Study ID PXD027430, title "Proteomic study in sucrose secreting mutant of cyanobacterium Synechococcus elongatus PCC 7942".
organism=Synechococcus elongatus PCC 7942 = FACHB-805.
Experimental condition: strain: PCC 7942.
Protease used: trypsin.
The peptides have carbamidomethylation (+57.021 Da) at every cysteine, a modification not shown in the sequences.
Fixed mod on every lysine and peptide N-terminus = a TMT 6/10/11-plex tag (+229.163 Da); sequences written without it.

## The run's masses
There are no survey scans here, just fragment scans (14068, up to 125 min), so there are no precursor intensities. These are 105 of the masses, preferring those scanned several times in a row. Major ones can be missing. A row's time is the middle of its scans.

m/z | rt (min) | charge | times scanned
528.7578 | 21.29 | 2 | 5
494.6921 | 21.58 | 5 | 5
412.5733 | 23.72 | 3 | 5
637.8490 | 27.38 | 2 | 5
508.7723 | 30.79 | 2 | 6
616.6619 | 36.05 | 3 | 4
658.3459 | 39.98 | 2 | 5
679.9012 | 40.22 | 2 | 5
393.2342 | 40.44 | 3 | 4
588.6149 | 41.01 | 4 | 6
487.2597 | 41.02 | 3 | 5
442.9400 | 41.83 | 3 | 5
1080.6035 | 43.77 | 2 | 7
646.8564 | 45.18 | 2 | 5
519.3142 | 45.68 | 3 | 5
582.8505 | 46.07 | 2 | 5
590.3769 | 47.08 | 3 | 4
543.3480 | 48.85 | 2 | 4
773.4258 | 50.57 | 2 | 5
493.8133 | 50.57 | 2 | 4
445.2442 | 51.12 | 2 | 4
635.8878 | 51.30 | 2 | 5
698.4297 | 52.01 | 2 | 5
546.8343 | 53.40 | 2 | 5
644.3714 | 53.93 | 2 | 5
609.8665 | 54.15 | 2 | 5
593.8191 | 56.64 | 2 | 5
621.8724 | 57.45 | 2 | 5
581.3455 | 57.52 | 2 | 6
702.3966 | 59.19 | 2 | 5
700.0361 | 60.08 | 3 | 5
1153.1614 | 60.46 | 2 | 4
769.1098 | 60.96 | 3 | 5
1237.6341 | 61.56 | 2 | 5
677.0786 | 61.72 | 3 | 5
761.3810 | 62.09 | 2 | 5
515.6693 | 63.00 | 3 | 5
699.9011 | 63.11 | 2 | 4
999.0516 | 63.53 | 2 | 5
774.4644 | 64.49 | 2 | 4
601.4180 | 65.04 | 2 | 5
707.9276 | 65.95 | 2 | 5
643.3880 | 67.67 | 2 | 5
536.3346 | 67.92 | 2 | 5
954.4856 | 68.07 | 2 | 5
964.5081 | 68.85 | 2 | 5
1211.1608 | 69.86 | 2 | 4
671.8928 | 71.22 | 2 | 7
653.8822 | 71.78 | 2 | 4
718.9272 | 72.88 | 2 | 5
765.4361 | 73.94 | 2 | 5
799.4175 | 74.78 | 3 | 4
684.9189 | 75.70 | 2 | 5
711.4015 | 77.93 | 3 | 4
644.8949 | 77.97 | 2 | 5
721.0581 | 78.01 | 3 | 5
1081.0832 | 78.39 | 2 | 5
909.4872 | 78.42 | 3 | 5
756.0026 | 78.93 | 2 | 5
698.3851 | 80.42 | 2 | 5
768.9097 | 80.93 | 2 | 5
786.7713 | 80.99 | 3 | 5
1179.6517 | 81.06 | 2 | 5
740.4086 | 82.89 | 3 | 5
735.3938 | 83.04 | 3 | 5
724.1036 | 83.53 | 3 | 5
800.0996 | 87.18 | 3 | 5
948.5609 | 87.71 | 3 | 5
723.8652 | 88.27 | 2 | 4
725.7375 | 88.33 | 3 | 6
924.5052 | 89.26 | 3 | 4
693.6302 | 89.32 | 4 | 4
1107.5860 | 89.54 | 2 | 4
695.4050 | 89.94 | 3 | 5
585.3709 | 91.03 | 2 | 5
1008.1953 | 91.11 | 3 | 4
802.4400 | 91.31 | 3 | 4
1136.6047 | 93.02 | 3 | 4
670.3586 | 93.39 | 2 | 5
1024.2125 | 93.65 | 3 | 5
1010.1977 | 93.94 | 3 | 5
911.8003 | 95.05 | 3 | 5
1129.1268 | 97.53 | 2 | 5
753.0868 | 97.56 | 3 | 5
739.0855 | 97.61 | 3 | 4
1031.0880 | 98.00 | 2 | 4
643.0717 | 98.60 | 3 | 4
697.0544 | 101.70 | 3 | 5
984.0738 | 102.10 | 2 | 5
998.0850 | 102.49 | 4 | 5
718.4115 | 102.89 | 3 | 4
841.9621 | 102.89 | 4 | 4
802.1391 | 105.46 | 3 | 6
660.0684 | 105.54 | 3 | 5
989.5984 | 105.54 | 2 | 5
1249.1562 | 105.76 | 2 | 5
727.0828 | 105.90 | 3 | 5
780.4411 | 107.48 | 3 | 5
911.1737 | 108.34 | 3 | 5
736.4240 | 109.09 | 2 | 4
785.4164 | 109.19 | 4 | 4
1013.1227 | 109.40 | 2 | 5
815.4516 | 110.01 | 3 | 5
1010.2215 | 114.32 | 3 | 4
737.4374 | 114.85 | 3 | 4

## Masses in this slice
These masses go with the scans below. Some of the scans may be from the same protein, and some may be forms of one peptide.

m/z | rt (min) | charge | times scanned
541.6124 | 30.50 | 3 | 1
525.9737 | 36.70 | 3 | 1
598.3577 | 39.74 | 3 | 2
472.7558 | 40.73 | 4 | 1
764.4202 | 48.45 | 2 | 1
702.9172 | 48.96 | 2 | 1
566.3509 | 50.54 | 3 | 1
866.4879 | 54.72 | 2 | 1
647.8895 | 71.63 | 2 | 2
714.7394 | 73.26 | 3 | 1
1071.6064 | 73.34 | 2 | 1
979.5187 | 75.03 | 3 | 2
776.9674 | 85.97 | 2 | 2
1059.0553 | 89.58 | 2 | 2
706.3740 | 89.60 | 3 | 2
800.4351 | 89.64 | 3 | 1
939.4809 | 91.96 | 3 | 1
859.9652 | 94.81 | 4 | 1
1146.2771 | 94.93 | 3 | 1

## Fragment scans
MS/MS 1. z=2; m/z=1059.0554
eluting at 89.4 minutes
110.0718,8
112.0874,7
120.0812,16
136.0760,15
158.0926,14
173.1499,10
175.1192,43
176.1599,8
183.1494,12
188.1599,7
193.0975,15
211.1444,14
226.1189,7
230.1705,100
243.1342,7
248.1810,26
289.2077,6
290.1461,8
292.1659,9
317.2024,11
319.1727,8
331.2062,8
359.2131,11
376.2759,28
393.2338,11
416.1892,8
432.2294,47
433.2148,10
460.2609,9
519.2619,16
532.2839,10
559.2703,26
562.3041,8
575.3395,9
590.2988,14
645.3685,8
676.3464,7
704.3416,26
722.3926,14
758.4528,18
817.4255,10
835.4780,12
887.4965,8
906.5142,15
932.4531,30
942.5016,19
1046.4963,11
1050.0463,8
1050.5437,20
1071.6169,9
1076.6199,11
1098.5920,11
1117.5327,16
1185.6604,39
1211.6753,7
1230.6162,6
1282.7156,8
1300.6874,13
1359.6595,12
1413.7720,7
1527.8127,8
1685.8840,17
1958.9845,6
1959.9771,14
Annotated peaks: y1 +R at 175.1192, y3 +SG at 319.1727, y4 +N at 433.2148, y5 +V at 532.2839, y6 +L at 645.3685, y7 +L at 758.4528, y8 +E at 887.4965, y10 +AL at 1071.6169, y11 +N at 1185.6604, y12 +D at 1300.6874, y13 +L at 1413.7720, y14 +N at 1527.8127, y16 +SA at 1685.8840, b1 +S at 317.2024, b2 +D at 432.2294, b3 +S at 519.2619, b4 +A at 590.2988, b5 +N at 704.3416, b6 +L at 817.4255, b7 +D at 932.4531, b8 +N at 1046.4963, b9 +A at 1117.5327, b10 +L at 1230.6162, b11 +E at 1359.6595, y1-17 at 158.0926, y4-17 at 416.1892, a1 at 289.2077, a4 at 562.3041, a5 at 676.3464, parent-18^2 at 1050.0463, parent-17^2 at 1050.5437, int. LE at 243.1342, immonium R-17 at 112.0874, intact tag at 230.1705
Best match: SDSANLDNALELLVNSGR
Assignment confidence: confident, 99%
Protein: glutamate synthase (ferredoxin) (Synpcc7942_0890, Q31PU9)

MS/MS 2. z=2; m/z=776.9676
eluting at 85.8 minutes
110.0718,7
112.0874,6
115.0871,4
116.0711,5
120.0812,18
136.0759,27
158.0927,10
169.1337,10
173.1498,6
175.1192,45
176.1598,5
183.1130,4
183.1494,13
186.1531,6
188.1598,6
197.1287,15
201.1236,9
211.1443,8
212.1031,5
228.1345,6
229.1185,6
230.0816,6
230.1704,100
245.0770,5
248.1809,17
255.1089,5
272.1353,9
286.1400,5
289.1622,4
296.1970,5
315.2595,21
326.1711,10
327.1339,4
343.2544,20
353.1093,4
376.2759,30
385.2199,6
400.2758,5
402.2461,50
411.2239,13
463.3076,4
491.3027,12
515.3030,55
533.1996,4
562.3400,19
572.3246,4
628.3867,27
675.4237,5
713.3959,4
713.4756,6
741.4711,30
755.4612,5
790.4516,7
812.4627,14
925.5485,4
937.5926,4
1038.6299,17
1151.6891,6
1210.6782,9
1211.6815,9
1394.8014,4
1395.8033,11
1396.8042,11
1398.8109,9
Annotated peaks: y1 +R at 175.1192, y2 +N at 289.1622, y3 +L at 402.2461, y7 at 812.4627, y8 +L at 925.5485, y9 +L at 1038.6299, y11 +GD at 1210.6782, b1 +I at 343.2544, b2 +G at 400.2758, b3 +D at 515.3030, b4 +L at 628.3867, b5 +L at 741.4711, b7 +PV at 937.5926, b9 +VD at 1151.6891, y1-17 at 158.0927, y2-17 at 272.1353, y3-17 at 385.2199, a1 at 315.2595, a5 at 713.4756, int. PV-28 at 169.1337, int. LP-28 at 183.1494, int. PV at 197.1287, int. DL-28 at 201.1236, int. LP at 211.1443, int. LN at 228.1345, int. DL at 229.1185, int. GDL at 286.1400, int. PVV at 296.1970, int. PVVD at 411.2239, immonium R-17 at 112.0874, intact tag at 230.1704, y11 isotope at 1211.6815
Best match: IGDLLPVVDLNR
Assignment confidence: confident, 99%
Protein: glutamate synthase (ferredoxin) (Synpcc7942_0890, Q31PU9)

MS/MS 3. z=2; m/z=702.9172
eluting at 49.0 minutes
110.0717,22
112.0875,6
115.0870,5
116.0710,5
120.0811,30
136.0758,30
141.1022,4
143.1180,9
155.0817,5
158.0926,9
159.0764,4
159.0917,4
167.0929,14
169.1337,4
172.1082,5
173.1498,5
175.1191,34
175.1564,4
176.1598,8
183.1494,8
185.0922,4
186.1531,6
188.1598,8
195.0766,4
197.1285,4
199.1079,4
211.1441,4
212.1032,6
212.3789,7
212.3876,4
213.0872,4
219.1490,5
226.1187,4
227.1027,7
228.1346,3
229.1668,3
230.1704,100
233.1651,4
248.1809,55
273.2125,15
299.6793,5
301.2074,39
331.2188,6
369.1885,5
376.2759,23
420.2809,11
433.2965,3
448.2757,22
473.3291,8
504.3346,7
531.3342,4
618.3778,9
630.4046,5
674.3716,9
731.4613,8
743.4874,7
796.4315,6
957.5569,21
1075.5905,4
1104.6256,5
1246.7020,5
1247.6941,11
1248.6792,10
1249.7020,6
Annotated peaks: y1 +K at 376.2759, y2 +Q at 504.3346, y3 +N at 618.3778, y4 +L at 731.4613, y6 +PE at 957.5569, y7 +F at 1104.6256, b1 +A at 301.2074, b2 +F at 448.2757, b4 +PE at 674.3716, a1 at 273.2125, a2 at 420.2809, immonium F at 120.0811, intact tag at 230.1704
Best match: AFPELNQK
Assignment confidence: confident, 99%
Protein: glutamate synthase (ferredoxin) (Synpcc7942_0890, Q31PU9)

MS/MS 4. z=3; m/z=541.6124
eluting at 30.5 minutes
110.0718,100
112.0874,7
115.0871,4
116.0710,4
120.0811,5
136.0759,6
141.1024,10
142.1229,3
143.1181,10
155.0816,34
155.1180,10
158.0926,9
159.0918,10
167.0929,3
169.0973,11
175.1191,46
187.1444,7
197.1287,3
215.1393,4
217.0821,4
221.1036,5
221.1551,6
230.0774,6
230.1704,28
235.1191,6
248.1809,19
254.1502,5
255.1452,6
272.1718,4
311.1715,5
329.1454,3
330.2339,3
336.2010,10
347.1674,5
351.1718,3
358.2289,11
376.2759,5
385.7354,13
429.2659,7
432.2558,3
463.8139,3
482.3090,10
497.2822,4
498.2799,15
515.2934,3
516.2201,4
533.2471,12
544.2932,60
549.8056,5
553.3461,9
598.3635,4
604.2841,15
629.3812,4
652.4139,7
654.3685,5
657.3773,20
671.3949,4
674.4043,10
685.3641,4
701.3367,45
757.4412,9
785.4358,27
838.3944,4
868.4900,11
Annotated peaks: y1 +R at 175.1191, y3 +GD at 347.1674, y4 +W at 533.2471, y5 +A at 604.2841, y6 +P at 701.3367, y6^2 at 351.1718, y7 +H at 838.3944, b1 +Q at 358.2289, b2 +A at 429.2659, b3 +D at 544.2932, b4 +L at 657.3773, b5 +Q at 785.4358, y1-17 at 158.0926, y4-17 at 516.2201, a1 at 330.2339, a4 at 629.3812, a5 at 757.4412, int. PA-28 at 141.1024, int. PA at 169.0973, int. HP at 235.1191, immonium H at 110.0718, immonium R-17 at 112.0874, immonium W at 159.0918, intact tag at 230.1704
Best match: QADLQHPAWGDR
Assignment confidence: confident, 99%
Protein: glutamate synthase (ferredoxin) (Synpcc7942_0890, Q31PU9)

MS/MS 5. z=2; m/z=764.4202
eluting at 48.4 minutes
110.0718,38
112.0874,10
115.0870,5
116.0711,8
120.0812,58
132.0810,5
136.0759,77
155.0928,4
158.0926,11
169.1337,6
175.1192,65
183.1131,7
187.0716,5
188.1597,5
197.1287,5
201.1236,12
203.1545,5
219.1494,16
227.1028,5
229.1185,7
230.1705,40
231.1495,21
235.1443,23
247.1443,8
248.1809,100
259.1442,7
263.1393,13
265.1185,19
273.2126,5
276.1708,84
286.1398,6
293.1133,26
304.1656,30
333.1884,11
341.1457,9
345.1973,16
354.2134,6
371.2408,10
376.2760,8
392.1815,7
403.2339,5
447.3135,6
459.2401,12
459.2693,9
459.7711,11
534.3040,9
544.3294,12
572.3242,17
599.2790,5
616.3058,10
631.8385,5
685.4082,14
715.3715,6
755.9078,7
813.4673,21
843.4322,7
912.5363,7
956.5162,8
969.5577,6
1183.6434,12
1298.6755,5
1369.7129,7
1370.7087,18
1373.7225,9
Annotated peaks: y1 +R at 175.1192, y3 +SA at 333.1884, y6 +GPE at 616.3058, y7 +V at 715.3715, y8 +Q at 843.4322, y9 +L at 956.5162, y11 +NL at 1183.6434, b1 +D at 345.1973, b2 +N at 459.2401, b3 +L at 572.3242, b4 +L at 685.4082, b5 +Q at 813.4673, b6 +V at 912.5363, b7 +G at 969.5577, y1-17 at 158.0926, y6-17 at 599.2790, a3 at 544.3294, parent-17^2 at 755.9078, immonium R-17 at 112.0874, intact tag at 230.1705
Best match: DNLLQVGPESAR
Assignment confidence: confident, 99%
Protein: glutamate synthase (ferredoxin) (Synpcc7942_0890, Q31PU9)

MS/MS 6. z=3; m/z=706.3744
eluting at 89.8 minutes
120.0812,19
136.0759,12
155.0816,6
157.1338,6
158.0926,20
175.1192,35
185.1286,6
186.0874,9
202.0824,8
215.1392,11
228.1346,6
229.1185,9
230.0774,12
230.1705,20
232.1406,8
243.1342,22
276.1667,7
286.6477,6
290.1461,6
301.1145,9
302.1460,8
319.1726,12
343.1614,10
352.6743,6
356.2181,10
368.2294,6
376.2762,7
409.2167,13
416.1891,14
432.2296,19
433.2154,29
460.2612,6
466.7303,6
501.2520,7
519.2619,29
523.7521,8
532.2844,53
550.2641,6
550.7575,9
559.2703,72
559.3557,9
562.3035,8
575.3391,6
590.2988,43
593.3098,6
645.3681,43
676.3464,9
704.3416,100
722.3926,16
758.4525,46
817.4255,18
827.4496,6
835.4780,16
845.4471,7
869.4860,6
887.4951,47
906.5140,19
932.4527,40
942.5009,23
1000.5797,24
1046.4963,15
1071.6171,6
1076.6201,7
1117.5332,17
Same neutral mass as scan 1, in a different charge state and at about the same time. Shared peaks include that scan's y1, y3, y4, y5, y6, y7, y8 and y10.
Annotated peaks: y1 +R at 175.1192, y2 +G at 232.1406, y3 +S at 319.1726, y4 +N at 433.2154, y5 +V at 532.2844, y6 +L at 645.3681, y7 +L at 758.4525, y8 +E at 887.4951, y9 +L at 1000.5797, y10 +A at 1071.6171, b2 +SD at 432.2296, b3 +S at 519.2619, b4 +A at 590.2988, b5 +N at 704.3416, b6 +L at 817.4255, b7 +D at 932.4527, b8 +N at 1046.4963, b9 +A at 1117.5332, y1-17 at 158.0926, y3-17 at 302.1460, y4-17 at 416.1891, y8-18 at 869.4860, b3-18 at 501.2520, a4 at 562.3035, a5 at 676.3464, int. AL-28 at 157.1338, int. AL at 185.1286, int. AN at 186.0874, int. NS at 202.0824, int. LE-28 at 215.1392, int. NL at 228.1346, int. LD at 229.1185, int. DN at 230.0774, int. LE at 243.1342, int. DNA at 301.1145, int. NLD at 343.1614, int. LEL at 356.2181, intact tag at 230.1705
Best match: SDSANLDNALELLVNSGR
Assignment confidence: confident, 99%
Protein: glutamate synthase (ferredoxin) (Synpcc7942_0890, Q31PU9)

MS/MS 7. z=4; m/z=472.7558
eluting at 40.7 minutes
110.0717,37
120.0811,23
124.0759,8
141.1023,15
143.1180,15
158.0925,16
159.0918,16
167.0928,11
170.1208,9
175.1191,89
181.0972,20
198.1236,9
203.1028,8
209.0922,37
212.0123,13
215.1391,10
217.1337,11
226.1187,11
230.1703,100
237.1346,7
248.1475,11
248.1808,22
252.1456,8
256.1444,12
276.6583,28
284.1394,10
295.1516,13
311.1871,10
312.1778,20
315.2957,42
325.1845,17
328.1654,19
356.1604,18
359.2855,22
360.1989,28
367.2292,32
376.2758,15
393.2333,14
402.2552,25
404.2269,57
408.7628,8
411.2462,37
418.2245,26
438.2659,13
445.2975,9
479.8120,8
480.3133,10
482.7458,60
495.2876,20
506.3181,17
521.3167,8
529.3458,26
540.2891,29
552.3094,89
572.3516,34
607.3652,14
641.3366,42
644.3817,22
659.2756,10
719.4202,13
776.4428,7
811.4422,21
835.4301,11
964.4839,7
Annotated peaks: y1 +R at 175.1191, y2 +H at 312.1778, y3 +V at 411.2462, y4 +E at 540.2891, y5 +T at 641.3366, y6^3 +L at 252.1456, y7 +G at 811.4422, b1 +H at 367.2292, b2 +A at 438.2659, b3 +G at 495.2876, b3^2 at 248.1475, b4 +G at 552.3094, b4^2 at 276.6583, b5^2 +P at 325.1845, b6^2 +W at 418.2245, b7 +E at 964.4839, b7^2 at 482.7458, y1-17 at 158.0925, y2-17 at 295.1516, y3-18 at 393.2333, int. LT at 215.1391, int. VH at 237.1346, int. PW-28 at 256.1444, int. PW at 284.1394, immonium H at 110.0717, immonium W at 159.0918, intact tag at 230.1703
Best match: HAGGPWELGLTEVHR
Assignment confidence: confident, 99%
Protein: glutamate synthase (ferredoxin) (Synpcc7942_0890, Q31PU9)

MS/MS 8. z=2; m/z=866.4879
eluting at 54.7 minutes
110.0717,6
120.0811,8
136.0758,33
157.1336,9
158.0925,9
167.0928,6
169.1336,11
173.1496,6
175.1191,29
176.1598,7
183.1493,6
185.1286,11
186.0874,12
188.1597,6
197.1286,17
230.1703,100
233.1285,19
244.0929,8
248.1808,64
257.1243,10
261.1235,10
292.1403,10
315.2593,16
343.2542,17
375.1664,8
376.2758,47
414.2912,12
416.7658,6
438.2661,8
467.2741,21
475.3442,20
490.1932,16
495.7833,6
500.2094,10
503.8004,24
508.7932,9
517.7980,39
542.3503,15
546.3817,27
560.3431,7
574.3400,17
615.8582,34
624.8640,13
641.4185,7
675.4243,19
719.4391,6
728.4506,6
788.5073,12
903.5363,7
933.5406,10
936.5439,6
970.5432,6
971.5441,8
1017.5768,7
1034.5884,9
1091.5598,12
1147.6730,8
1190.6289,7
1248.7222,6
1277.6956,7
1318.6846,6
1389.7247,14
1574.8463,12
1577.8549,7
Annotated peaks: y1 +R at 175.1191, y10 at 1091.5598, y11 +V at 1190.6289, y12 +Q at 1318.6846, y13 +A at 1389.7247, b1 +I at 343.2542, b2 +A at 414.2912, b3 +Q at 542.3503, b4 +V at 641.4185, b5 +S at 728.4506, y1-17 at 158.0925, a1 at 315.2593, immonium F at 120.0811, intact tag at 230.1703
Best match: IAQVSLAGAQQNFR
Assignment confidence: fairly confident, 90%
Protein: glutamate synthase (ferredoxin) (Synpcc7942_0890, Q31PU9)

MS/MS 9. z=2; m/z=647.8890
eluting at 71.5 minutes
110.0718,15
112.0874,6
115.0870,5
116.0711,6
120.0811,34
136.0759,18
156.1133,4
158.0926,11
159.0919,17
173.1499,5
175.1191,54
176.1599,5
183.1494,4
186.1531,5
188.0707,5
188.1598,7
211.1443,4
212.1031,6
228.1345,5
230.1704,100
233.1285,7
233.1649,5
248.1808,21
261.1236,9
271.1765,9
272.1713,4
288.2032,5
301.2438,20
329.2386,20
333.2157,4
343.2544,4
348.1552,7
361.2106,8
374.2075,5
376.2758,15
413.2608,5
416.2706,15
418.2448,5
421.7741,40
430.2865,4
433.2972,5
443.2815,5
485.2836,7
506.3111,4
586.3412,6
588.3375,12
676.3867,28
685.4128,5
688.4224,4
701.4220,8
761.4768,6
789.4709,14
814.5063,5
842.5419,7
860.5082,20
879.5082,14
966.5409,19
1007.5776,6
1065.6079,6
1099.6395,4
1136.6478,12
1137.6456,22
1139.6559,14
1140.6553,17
Annotated peaks: y1 +R at 175.1191, y2 +L at 288.2032, y4 +AF at 506.3111, y7 +PYI at 879.5082, y8 +S at 966.5409, b1 +V at 329.2386, b2 +S at 416.2706, b4 +PY at 676.3867, b5 +I at 789.4709, b6 +A at 860.5082, b7 +F at 1007.5776, y1-17 at 158.0926, y2-17 at 271.1765, y3-17 at 418.2448, a1 at 301.2438, a5 at 761.4768, int. SPY at 348.1552, int. PYI at 374.2075, immonium R-17 at 112.0874, immonium F at 120.0811, immonium Y at 136.0759, intact tag at 230.1704
Best match: VSPYIAFLR
Assignment confidence: confident, 99%
Protein: glutamate synthase (ferredoxin) (Synpcc7942_0890, Q31PU9)

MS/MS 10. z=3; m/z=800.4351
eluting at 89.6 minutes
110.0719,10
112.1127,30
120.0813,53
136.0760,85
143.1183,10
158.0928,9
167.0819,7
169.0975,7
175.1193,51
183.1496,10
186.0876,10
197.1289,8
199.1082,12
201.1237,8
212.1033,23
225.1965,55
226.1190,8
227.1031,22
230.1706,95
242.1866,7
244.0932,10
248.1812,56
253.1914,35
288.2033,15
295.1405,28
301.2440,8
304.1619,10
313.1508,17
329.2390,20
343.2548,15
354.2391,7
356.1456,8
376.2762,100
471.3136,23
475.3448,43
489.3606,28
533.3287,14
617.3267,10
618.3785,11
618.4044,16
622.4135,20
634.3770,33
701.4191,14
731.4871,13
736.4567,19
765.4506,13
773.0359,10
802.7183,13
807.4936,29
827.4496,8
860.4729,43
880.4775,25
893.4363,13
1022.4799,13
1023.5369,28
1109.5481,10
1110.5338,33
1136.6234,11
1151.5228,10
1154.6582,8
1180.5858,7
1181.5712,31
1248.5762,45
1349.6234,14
Annotated peaks: y1 +K at 376.2762, y2 +I at 489.3606, y3 +E at 618.4044, y4 +L at 731.4871, b3 +FGV at 533.3287, b4 +T at 634.3770, b6 +PE at 860.4729, b7 +Y at 1023.5369, b8 +L at 1136.6234, immonium F at 120.0813, immonium Y at 136.0760, intact tag at 230.1706
Best match: FGVTPEYLMSADQLEIK
Assignment confidence: confident, 99%
Protein: glutamate synthase (ferredoxin) (Synpcc7942_0890, Q31PU9)
Probable second peptide in the scan: LQFFDNDAPNTVANFVK [z=3] - b2 at 471.3136, y2 at 475.3448, b3 at 618.3785, y3 at 622.4135, y4 at 736.4567, b4 at 765.4506, y5 at 807.4936, b5 at 880.4775, b7 at 1109.5481, b8 at 1180.5858

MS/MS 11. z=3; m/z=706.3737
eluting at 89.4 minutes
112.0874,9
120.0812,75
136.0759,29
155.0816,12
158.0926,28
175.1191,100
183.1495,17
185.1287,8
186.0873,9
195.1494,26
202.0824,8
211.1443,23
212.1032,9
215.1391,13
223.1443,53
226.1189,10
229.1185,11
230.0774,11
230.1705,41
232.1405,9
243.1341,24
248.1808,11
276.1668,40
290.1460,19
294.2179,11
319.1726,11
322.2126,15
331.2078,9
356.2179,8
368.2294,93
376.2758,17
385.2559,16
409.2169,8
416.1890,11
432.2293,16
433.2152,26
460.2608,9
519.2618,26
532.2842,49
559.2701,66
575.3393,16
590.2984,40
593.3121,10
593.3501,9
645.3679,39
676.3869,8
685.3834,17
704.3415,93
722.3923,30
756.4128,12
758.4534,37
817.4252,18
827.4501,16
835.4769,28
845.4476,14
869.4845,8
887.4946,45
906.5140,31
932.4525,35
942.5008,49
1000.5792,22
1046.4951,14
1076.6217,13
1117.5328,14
The same precursor as scan 6 and at about the same time. The peaks in common include scan 6's y2, y3, y4, y5, y6, y7, y8 and y9.
Annotated peaks: y1 +R at 175.1191, y2 +G at 232.1405, y3 +S at 319.1726, y4 +N at 433.2152, y5 +V at 532.2842, y6 +L at 645.3679, y7 +L at 758.4534, y8 +E at 887.4946, y9 +L at 1000.5792, b2 +SD at 432.2293, b3 +S at 519.2618, b4 +A at 590.2984, b5 +N at 704.3415, b6 +L at 817.4252, b7 +D at 932.4525, b8 +N at 1046.4951, b9 +A at 1117.5328, y1-17 at 158.0926, y4-17 at 416.1890, y8-18 at 869.4845, int. LEL at 356.2179, immonium R-17 at 112.0874, intact tag at 230.1705
Best match: SDSANLDNALELLVNSGR
Assignment confidence: confident, 99%
Protein: glutamate synthase (ferredoxin) (Synpcc7942_0890, Q31PU9)

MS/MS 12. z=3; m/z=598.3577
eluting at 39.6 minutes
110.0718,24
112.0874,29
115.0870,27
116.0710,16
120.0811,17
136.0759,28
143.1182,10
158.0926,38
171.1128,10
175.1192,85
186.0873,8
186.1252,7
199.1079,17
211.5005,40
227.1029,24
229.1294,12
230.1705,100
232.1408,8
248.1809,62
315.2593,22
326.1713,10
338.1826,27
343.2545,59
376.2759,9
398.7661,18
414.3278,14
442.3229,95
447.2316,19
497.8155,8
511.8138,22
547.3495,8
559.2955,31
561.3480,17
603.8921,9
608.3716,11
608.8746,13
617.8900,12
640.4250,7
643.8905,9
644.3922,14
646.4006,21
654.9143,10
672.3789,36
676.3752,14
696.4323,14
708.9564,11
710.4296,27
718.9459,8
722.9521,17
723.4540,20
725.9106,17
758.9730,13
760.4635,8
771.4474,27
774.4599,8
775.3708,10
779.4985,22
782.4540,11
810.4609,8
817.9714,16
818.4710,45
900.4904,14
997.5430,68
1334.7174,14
Annotated peaks: y1 +R at 175.1192, y5 at 559.2955, y6 +L at 672.3789, y7 +V at 771.4474, y8 +E at 900.4904, y9 +P at 997.5430, y12^2 +PTR at 676.3752, y13^2 +V at 725.9106, b1 +L at 343.2545, b2 +V at 442.3229, b4 +PT at 640.4250, b5^2 +R at 398.7661, b7^2 +PE at 511.8138, b8^2 +V at 561.3480, b9^2 +L at 617.8900, b10^2 +G at 646.4006, b11^2 +Q at 710.4296, b12^2 +Q at 774.4599, y1-17 at 158.0926, y2-17 at 229.1294, y12-17 at 1334.7174, b5-17 at 779.4985, a1 at 315.2593, a2 at 414.3278, int. LG-28 at 143.1182, int. LG at 171.1128, int. GQ at 186.0873, int. PT at 199.1079, int. PE at 227.1029, int. PEV at 326.1713, immonium R-17 at 112.0874, intact tag at 230.1705
Best match: LVPTRPEVLGQQAR
Assignment confidence: confident, 99%
Protein: glutamate synthase (ferredoxin) (Synpcc7942_0890, Q31PU9)

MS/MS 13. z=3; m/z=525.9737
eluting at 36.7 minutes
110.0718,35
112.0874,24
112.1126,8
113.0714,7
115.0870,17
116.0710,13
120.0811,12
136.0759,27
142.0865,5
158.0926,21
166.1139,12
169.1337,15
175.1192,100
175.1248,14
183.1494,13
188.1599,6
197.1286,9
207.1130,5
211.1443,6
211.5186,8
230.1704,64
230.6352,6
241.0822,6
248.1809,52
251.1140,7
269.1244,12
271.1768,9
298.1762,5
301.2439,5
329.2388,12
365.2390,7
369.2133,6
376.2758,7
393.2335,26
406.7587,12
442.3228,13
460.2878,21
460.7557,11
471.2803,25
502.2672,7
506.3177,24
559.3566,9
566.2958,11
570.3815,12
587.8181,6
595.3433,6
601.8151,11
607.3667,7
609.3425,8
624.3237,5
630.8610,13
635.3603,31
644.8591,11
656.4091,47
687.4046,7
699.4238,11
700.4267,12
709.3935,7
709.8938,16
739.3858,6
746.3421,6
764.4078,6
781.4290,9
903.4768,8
Annotated peaks: y1 +R at 175.1192, y4 +TAL at 460.2878, y5 +V at 559.3566, y6 +P at 656.4091, y7^2 +R at 406.7587, y8^2 +E at 471.2803, b1 +Y at 393.2335, b2 +L at 506.3177, b3 +E at 635.3603, b4 +E at 764.4078, b5^2 +R at 460.7557, b8^2 +PVT at 609.3425, b9^2 +A at 644.8591, y1-17 at 158.0926, y2-17 at 271.1768, b5-17 at 903.4768, a1 at 365.2390, a3 at 607.3667, int. PV-28 at 169.1337, int. PV at 197.1286, int. PVT at 298.1762, int. PVTA at 369.2133, immonium R-17 at 112.0874, immonium Y at 136.0759, intact tag at 230.1704
Best match: YLEERPVTALR
Assignment confidence: confident, 99%
Protein: glutamate synthase (ferredoxin) (Synpcc7942_0890, Q31PU9)

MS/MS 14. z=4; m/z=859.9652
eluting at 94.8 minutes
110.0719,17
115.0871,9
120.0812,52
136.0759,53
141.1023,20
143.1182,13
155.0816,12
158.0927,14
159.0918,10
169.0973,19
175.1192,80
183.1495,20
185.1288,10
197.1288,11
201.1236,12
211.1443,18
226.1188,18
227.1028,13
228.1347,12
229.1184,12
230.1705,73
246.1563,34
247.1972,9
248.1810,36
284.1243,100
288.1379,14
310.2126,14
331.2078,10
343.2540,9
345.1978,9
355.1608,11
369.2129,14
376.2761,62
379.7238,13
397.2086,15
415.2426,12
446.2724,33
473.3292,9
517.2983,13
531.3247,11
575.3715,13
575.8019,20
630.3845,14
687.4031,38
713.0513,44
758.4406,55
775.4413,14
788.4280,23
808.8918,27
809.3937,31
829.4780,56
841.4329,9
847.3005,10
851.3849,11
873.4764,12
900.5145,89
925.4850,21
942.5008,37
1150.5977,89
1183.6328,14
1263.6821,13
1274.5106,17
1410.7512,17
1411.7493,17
Annotated peaks: y1 +R at 175.1192, y2 +A at 246.1563, y5 +ATI at 531.3247, y8 +GAE at 788.4280, y9 +H at 925.4850, y11 +PQ at 1150.5977, y11^2 at 575.8019, y12 +L at 1263.6821, y13 +F at 1410.7512, b2 +TW at 517.2983, b3 +L at 630.3845, b4 +G at 687.4031, b5 +A at 758.4406, b6 +A at 829.4780, b7 +A at 900.5145, b10 +PAD at 1183.6328, y1-17 at 158.0927, int. AP-28 at 141.1023, int. AP at 169.0973, int. LP-28 at 183.1495, int. IA at 185.1288, int. LS at 201.1236, int. LP at 211.1443, int. PQ at 226.1188, int. GLG at 228.1347, int. DL at 229.1184, int. PAD at 284.1243, int. GMV at 288.1379, int. APAD at 355.1608, int. PADL at 397.2086, immonium H at 110.0719, immonium F at 120.0812, immonium W at 159.0918, intact tag at 230.1705, y13 isotope at 1411.7493
Best match: TWLGAAAPADLSSVGLGMVFLPQHGAEATIAR
Assignment confidence: fairly confident, 90%
Protein: glutamate synthase (ferredoxin) (Synpcc7942_0890, Q31PU9)

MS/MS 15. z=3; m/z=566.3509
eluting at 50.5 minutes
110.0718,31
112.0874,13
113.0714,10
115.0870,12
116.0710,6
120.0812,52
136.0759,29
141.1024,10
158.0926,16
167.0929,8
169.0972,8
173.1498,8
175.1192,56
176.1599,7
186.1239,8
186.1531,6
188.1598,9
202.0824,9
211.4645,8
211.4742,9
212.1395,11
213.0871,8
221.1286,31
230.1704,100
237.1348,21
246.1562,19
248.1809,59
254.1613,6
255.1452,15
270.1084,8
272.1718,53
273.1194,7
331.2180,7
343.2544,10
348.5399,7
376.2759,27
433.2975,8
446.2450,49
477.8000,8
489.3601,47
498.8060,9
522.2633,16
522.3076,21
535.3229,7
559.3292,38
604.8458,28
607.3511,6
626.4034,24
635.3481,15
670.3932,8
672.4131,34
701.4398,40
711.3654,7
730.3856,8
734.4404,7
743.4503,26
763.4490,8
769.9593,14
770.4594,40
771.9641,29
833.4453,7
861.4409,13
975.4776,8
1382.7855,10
Annotated peaks: y1 +K at 376.2759, y2 +L at 489.3601, y4 +PD at 701.4398, y6^2 +PR at 477.8000, y9^2 +LLA at 626.4034, b1 +T at 331.2180, b2 +D at 446.2450, b3 +L at 559.3292, b4 +L at 672.4131, b5 +A at 743.4503, b7^2 +PR at 498.8060, b9^2 +PD at 604.8458, immonium R-17 at 112.0874, intact tag at 230.1704
Best match: TDLLAPRPDLK
Assignment confidence: confident, 99%
Protein: glutamate synthase (ferredoxin) (Synpcc7942_0890, Q31PU9)

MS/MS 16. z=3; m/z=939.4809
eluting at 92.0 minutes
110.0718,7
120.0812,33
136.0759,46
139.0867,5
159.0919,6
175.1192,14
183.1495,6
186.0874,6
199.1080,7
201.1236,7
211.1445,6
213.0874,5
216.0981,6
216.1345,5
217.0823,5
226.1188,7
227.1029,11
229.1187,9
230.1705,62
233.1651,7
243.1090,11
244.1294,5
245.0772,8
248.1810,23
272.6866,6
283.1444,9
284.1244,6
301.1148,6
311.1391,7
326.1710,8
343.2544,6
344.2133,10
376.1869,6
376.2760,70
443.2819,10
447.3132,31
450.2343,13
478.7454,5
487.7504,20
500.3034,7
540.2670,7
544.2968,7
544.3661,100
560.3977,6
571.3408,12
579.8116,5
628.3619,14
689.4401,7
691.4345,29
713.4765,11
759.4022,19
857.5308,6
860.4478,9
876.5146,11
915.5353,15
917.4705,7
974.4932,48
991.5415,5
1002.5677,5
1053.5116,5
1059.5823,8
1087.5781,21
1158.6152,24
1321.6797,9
Annotated peaks: y1 +K at 376.2760, y2 +A at 447.3132, y3 +P at 544.3661, y3^2 at 272.6866, y4 +F at 691.4345, y6 +GQ at 876.5146, y7 +D at 991.5415, b1 +N at 344.2133, b2 +V at 443.2819, b3 +G at 500.3034, b4 +A at 571.3408, b5 +G at 628.3619, b6 +M at 759.4022, b7 +T at 860.4478, b8 +G at 917.4705, b9 +G at 974.4932, b10 +L at 1087.5781, b11 +A at 1158.6152, b12 +Y at 1321.6797, a10 at 1059.5823, int. GQ at 186.0874, int. LD-28 at 201.1236, int. TGG at 216.0981, int. DE-28 at 217.0823, int. LD at 229.1187, int. DE at 245.0772, int. YF-28 at 283.1444, int. DGQ at 301.1148, int. YF at 311.1391, int. FLD at 376.1869, immonium F at 120.0812, immonium Y at 136.0759, intact tag at 230.1705
Best match: NVGAGMTGGLAYFLDEDGQFPAK
Assignment confidence: confident, 99%
Protein: glutamate synthase (ferredoxin) (Synpcc7942_0890, Q31PU9)

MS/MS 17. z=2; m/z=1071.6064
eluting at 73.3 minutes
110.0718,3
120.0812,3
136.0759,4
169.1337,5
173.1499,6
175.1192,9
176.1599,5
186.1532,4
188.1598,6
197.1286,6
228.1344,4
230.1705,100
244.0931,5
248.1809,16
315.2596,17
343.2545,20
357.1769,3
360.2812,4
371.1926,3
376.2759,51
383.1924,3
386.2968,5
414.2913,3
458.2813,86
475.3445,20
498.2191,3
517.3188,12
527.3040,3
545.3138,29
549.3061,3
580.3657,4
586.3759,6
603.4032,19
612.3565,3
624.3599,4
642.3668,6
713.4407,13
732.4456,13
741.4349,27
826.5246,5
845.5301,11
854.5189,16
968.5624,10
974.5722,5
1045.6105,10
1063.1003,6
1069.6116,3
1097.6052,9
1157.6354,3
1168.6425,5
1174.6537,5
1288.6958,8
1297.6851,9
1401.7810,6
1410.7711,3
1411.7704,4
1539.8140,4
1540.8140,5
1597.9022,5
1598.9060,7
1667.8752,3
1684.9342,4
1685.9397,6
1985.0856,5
Annotated peaks: y1 +K at 376.2759, y2 +V at 475.3445, y3 +Q at 603.4032, y4 +E at 732.4456, y5 +L at 845.5301, y6 +E at 974.5722, y7 +A at 1045.6105, y8 +E at 1174.6537, y9 +N at 1288.6958, y10 +L at 1401.7810, y12 +PV at 1597.9022, y13 +S at 1684.9342, b1 +L at 343.2545, b2 +D at 458.2813, b3 +S at 545.3138, b4 +P at 642.3668, b5 +V at 741.4349, b6 +L at 854.5189, b7 +N at 968.5624, b8 +E at 1097.6052, b9 +A at 1168.6425, b10 +E at 1297.6851, b11 +L at 1410.7711, b12 +E at 1539.8140, b13 +Q at 1667.8752, y3-17 at 586.3759, y8-17 at 1157.6354, b3-18 at 527.3040, b4-18 at 624.3599, a1 at 315.2596, a3 at 517.3188, a5 at 713.4407, a6 at 826.5246, a8 at 1069.6116, parent-17^2 at 1063.1003, int. PV-28 at 169.1337, int. PV at 197.1286, int. LN at 228.1344, int. NE at 244.0931, int. LNE at 357.1769, int. LEQ at 371.1926, intact tag at 230.1705, b11 isotope at 1411.7704, b12 isotope at 1540.8140, y12 isotope at 1598.9060, y13 isotope at 1685.9397
Best match: LDSPVLNEAELEQVK
Assignment confidence: confident, 99%
Protein: glutamate synthase (ferredoxin) (Synpcc7942_0890, Q31PU9)

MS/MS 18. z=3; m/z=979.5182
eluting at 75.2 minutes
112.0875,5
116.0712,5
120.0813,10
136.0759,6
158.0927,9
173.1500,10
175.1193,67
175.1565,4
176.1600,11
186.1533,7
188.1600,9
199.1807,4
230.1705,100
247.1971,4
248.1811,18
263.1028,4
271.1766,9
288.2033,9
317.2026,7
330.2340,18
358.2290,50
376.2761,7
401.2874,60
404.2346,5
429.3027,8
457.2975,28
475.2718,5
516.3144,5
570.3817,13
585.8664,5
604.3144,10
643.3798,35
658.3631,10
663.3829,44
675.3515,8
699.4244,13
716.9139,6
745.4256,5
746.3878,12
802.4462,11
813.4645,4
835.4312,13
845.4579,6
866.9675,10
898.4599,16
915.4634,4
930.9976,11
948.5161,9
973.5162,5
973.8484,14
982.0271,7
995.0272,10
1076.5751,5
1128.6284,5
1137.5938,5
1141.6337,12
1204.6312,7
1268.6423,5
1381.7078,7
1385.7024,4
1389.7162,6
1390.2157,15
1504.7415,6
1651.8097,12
Annotated peaks: y1 +R at 175.1193, y2 +L at 288.2033, y3 +L at 401.2874, y4 +D at 516.3144, y5 +F at 663.3829, y7 +GD at 835.4312, y8 +L at 948.5161, y9 +Q at 1076.5751, y10 +Q at 1204.6312, y13 +GNE at 1504.7415, y14 +F at 1651.8097, b1 +Q at 358.2290, b2 +V at 457.2975, b3 +L at 570.3817, b4 +E at 699.4244, b5 +N at 813.4645, b6^2 +K at 585.8664, b7^2 +D at 643.3798, b8^2 +F at 716.9139, b9^2 +G at 745.4256, b10^2 +N at 802.4462, b11^2 +E at 866.9675, b12^2 +Q at 930.9976, b13^2 +Q at 995.0272, b16^2 +LGD at 1137.5938, b18^2 +FD at 1268.6423, y1-17 at 158.0927, y2-17 at 271.1766, a1 at 330.2340, a2 at 429.3027, parent-18^3 at 973.5162, parent-17^3 at 973.8484, int. DF at 263.1028, immonium R-17 at 112.0875, immonium F at 120.0813, intact tag at 230.1705
Best match: QVLENKDFGNEQQLGDFDLLR
Assignment confidence: confident, 99%
Protein: glutamate synthase (ferredoxin) (Synpcc7942_0890, Q31PU9)
Probable second peptide in the scan: SSAEAAVEGYKEDLLQEGAQNLR [z=3] - b2 at 404.2346, b3 at 475.2718, b4 at 604.3144, y6 at 658.3631, b5 at 675.3515, b6 at 746.3878, b7 at 845.4579, y8 at 915.4634, y10 at 1141.6337, y12 at 1385.7024

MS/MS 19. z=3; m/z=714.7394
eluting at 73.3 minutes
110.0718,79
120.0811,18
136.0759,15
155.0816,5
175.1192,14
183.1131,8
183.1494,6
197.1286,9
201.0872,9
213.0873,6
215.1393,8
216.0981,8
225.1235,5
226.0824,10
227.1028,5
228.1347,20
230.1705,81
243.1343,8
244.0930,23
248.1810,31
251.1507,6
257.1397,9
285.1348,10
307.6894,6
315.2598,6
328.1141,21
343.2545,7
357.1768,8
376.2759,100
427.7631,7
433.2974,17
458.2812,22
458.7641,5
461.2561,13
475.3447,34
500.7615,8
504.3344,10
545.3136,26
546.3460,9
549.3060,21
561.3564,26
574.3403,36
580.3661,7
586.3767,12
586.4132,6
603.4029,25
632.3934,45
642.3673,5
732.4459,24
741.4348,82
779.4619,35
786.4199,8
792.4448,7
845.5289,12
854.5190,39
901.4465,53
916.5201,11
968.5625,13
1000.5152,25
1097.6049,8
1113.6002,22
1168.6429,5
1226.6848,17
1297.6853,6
The same neutral mass as scan 17, at another charge and at about the same time. Recurring here: scan 17's b8, b9, b10, y1, y2, y3, y4 and y5.
Annotated peaks: y1 +K at 376.2759, y2 +V at 475.3447, y3 +Q at 603.4029, y4 +E at 732.4459, y5 +L at 845.5289, b1 +L at 343.2545, b2 +D at 458.2812, b3 +S at 545.3136, b4 +P at 642.3673, b5 +V at 741.4348, b6 +L at 854.5190, b7 +N at 968.5625, b8 +E at 1097.6049, b9 +A at 1168.6429, b10 +E at 1297.6853, y3-17 at 586.3767, a1 at 315.2598, int. LNE at 357.1768, intact tag at 230.1705
Best match: LDSPVLNEAELEQVK
Assignment confidence: confident, 99%
Protein: glutamate synthase (ferredoxin) (Synpcc7942_0890, Q31PU9)

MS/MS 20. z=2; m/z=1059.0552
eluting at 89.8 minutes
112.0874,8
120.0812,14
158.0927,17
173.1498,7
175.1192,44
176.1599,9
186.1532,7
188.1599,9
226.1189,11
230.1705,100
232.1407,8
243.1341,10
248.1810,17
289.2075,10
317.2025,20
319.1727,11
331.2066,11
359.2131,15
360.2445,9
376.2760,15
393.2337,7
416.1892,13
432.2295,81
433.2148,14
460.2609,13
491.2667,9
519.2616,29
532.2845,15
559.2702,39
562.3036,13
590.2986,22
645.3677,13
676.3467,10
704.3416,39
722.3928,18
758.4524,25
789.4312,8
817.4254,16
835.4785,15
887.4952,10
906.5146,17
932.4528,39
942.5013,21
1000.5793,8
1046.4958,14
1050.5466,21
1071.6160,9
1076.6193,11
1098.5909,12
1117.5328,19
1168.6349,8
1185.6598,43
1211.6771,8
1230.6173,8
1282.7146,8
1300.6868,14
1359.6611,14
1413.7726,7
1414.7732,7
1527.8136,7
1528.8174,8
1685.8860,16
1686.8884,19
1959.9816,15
Same precursor as scan 1 and at about the same time. Shared peaks include that scan's y7, y8, y10, y11, y12, y13, y14 and y16.
Annotated peaks: y1 +R at 175.1192, y2 +G at 232.1407, y3 +S at 319.1727, y4 +N at 433.2148, y5 +V at 532.2845, y6 +L at 645.3677, y7 +L at 758.4524, y8 +E at 887.4952, y9 +L at 1000.5793, y10 +A at 1071.6160, y11 +N at 1185.6598, y12 +D at 1300.6868, y13 +L at 1413.7726, y14 +N at 1527.8136, y16 +SA at 1685.8860, b1 +S at 317.2025, b2 +D at 432.2295, b3 +S at 519.2616, b4 +A at 590.2986, b5 +N at 704.3416, b6 +L at 817.4254, b7 +D at 932.4528, b8 +N at 1046.4958, b9 +A at 1117.5328, b10 +L at 1230.6173, b11 +E at 1359.6611, y1-17 at 158.0927, y4-17 at 416.1892, y11-17 at 1168.6349, a1 at 289.2075, a3 at 491.2667, a4 at 562.3036, a5 at 676.3467, a6 at 789.4312, parent-17^2 at 1050.5466, int. LE at 243.1341, immonium R-17 at 112.0874, intact tag at 230.1705, y13 isotope at 1414.7732, y14 isotope at 1528.8174, y16 isotope at 1686.8884
Best match: SDSANLDNALELLVNSGR
Assignment confidence: confident, 99%
Protein: glutamate synthase (ferredoxin) (Synpcc7942_0890, Q31PU9)

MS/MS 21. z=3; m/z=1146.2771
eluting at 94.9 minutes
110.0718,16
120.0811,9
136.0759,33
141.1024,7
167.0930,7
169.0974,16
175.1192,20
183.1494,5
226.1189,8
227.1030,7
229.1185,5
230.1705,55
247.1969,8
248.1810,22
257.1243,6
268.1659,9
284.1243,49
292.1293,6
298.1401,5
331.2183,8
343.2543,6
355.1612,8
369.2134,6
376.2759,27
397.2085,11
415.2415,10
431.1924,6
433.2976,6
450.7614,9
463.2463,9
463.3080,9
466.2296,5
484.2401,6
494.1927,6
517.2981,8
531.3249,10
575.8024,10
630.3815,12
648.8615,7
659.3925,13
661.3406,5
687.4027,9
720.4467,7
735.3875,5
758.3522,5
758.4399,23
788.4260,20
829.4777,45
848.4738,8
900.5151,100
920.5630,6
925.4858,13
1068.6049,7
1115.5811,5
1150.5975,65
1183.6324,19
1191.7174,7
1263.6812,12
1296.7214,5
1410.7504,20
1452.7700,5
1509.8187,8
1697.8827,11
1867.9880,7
The same neutral mass as scan 14, in a different charge state and at about the same time. The peaks in common include that scan's y1, y5, y8, y9, y11, y11^2, y12 and y13.
Annotated peaks: y1 +R at 175.1192, y5 at 531.3249, y8 +GAE at 788.4260, y9 +H at 925.4858, y9^2 at 463.2463, y11 +PQ at 1150.5975, y11^2 at 575.8024, y12 +L at 1263.6812, y13 +F at 1410.7504, y14 +V at 1509.8187, y16 +GM at 1697.8827, y18 +GL at 1867.9880, b1 +T at 331.2183, b2 +W at 517.2981, b3 +L at 630.3815, b4 +G at 687.4027, b5 +A at 758.4399, b6 +A at 829.4777, b7 +A at 900.5151, b9 +PA at 1068.6049, b10 +D at 1183.6324, b11 +L at 1296.7214, b13-18 at 1452.7700, int. AP-28 at 141.1024, int. AP at 169.0974, int. PQ at 226.1189, int. DL at 229.1185, int. PAD at 284.1243, int. APAD at 355.1612, int. PADL at 397.2085, int. PADLS at 484.2401, immonium H at 110.0718, immonium F at 120.0811, intact tag at 230.1705
Best match: TWLGAAAPADLSSVGLGMVFLPQHGAEATIAR
Assignment confidence: confident, 99%
Protein: glutamate synthase (ferredoxin) (Synpcc7942_0890, Q31PU9)

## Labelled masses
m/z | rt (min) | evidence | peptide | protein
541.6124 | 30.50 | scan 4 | QADLQHPAWGDR | glutamate synthase (ferredoxin) (Q31PU9)
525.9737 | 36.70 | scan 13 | YLEERPVTALR | glutamate synthase (ferredoxin) (Q31PU9)
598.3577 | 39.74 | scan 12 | LVPTRPEVLGQQAR | glutamate synthase (ferredoxin) (Q31PU9)
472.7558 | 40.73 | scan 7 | HAGGPWELGLTEVHR | glutamate synthase (ferredoxin) (Q31PU9)
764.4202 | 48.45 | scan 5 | DNLLQVGPESAR | glutamate synthase (ferredoxin) (Q31PU9)
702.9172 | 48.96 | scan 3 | AFPELNQK | glutamate synthase (ferredoxin) (Q31PU9)
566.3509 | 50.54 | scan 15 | TDLLAPRPDLK | glutamate synthase (ferredoxin) (Q31PU9)
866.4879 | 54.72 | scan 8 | IAQVSLAGAQQNFR | glutamate synthase (ferredoxin) (Q31PU9)
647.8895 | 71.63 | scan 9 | VSPYIAFLR | glutamate synthase (ferredoxin) (Q31PU9)
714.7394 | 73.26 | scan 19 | LDSPVLNEAELEQVK | glutamate synthase (ferredoxin) (Q31PU9)
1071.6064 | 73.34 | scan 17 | LDSPVLNEAELEQVK | glutamate synthase (ferredoxin) (Q31PU9)
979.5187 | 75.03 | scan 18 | QVLENKDFGNEQQLGDFDLLR | glutamate synthase (ferredoxin) (Q31PU9)
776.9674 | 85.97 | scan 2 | IGDLLPVVDLNR | glutamate synthase (ferredoxin) (Q31PU9)
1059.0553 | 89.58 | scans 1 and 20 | SDSANLDNALELLVNSGR | glutamate synthase (ferredoxin) (Q31PU9)
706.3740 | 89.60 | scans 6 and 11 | SDSANLDNALELLVNSGR | glutamate synthase (ferredoxin) (Q31PU9)
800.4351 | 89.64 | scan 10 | FGVTPEYLMSADQLEIK | glutamate synthase (ferredoxin) (Q31PU9)
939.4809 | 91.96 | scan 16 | NVGAGMTGGLAYFLDEDGQFPAK | glutamate synthase (ferredoxin) (Q31PU9)
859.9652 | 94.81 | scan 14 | TWLGAAAPADLSSVGLGMVFLPQHGAEATIAR | glutamate synthase (ferredoxin) (Q31PU9)
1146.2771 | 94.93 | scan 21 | TWLGAAAPADLSSVGLGMVFLPQHGAEATIAR | glutamate synthase (ferredoxin) (Q31PU9)

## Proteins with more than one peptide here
- Scans 1, 2, 3, 4, 5, 6, 7, 8, 9, 10, 11, 12, 13, 14, 15, 16, 17, 18, 19, 20 and 21: 16 peptides of glutamate synthase (ferredoxin) (Synpcc7942_0890, Q31PU9). These scans cover residues 83-114, 133-146, 274-315, 452-472, 553-564, 568-582, 718-731, 799-806, 852-862, 969-985, 1003-1011, 1094-1108, 1219-1229 and 1438-1460 of its 1536 residues.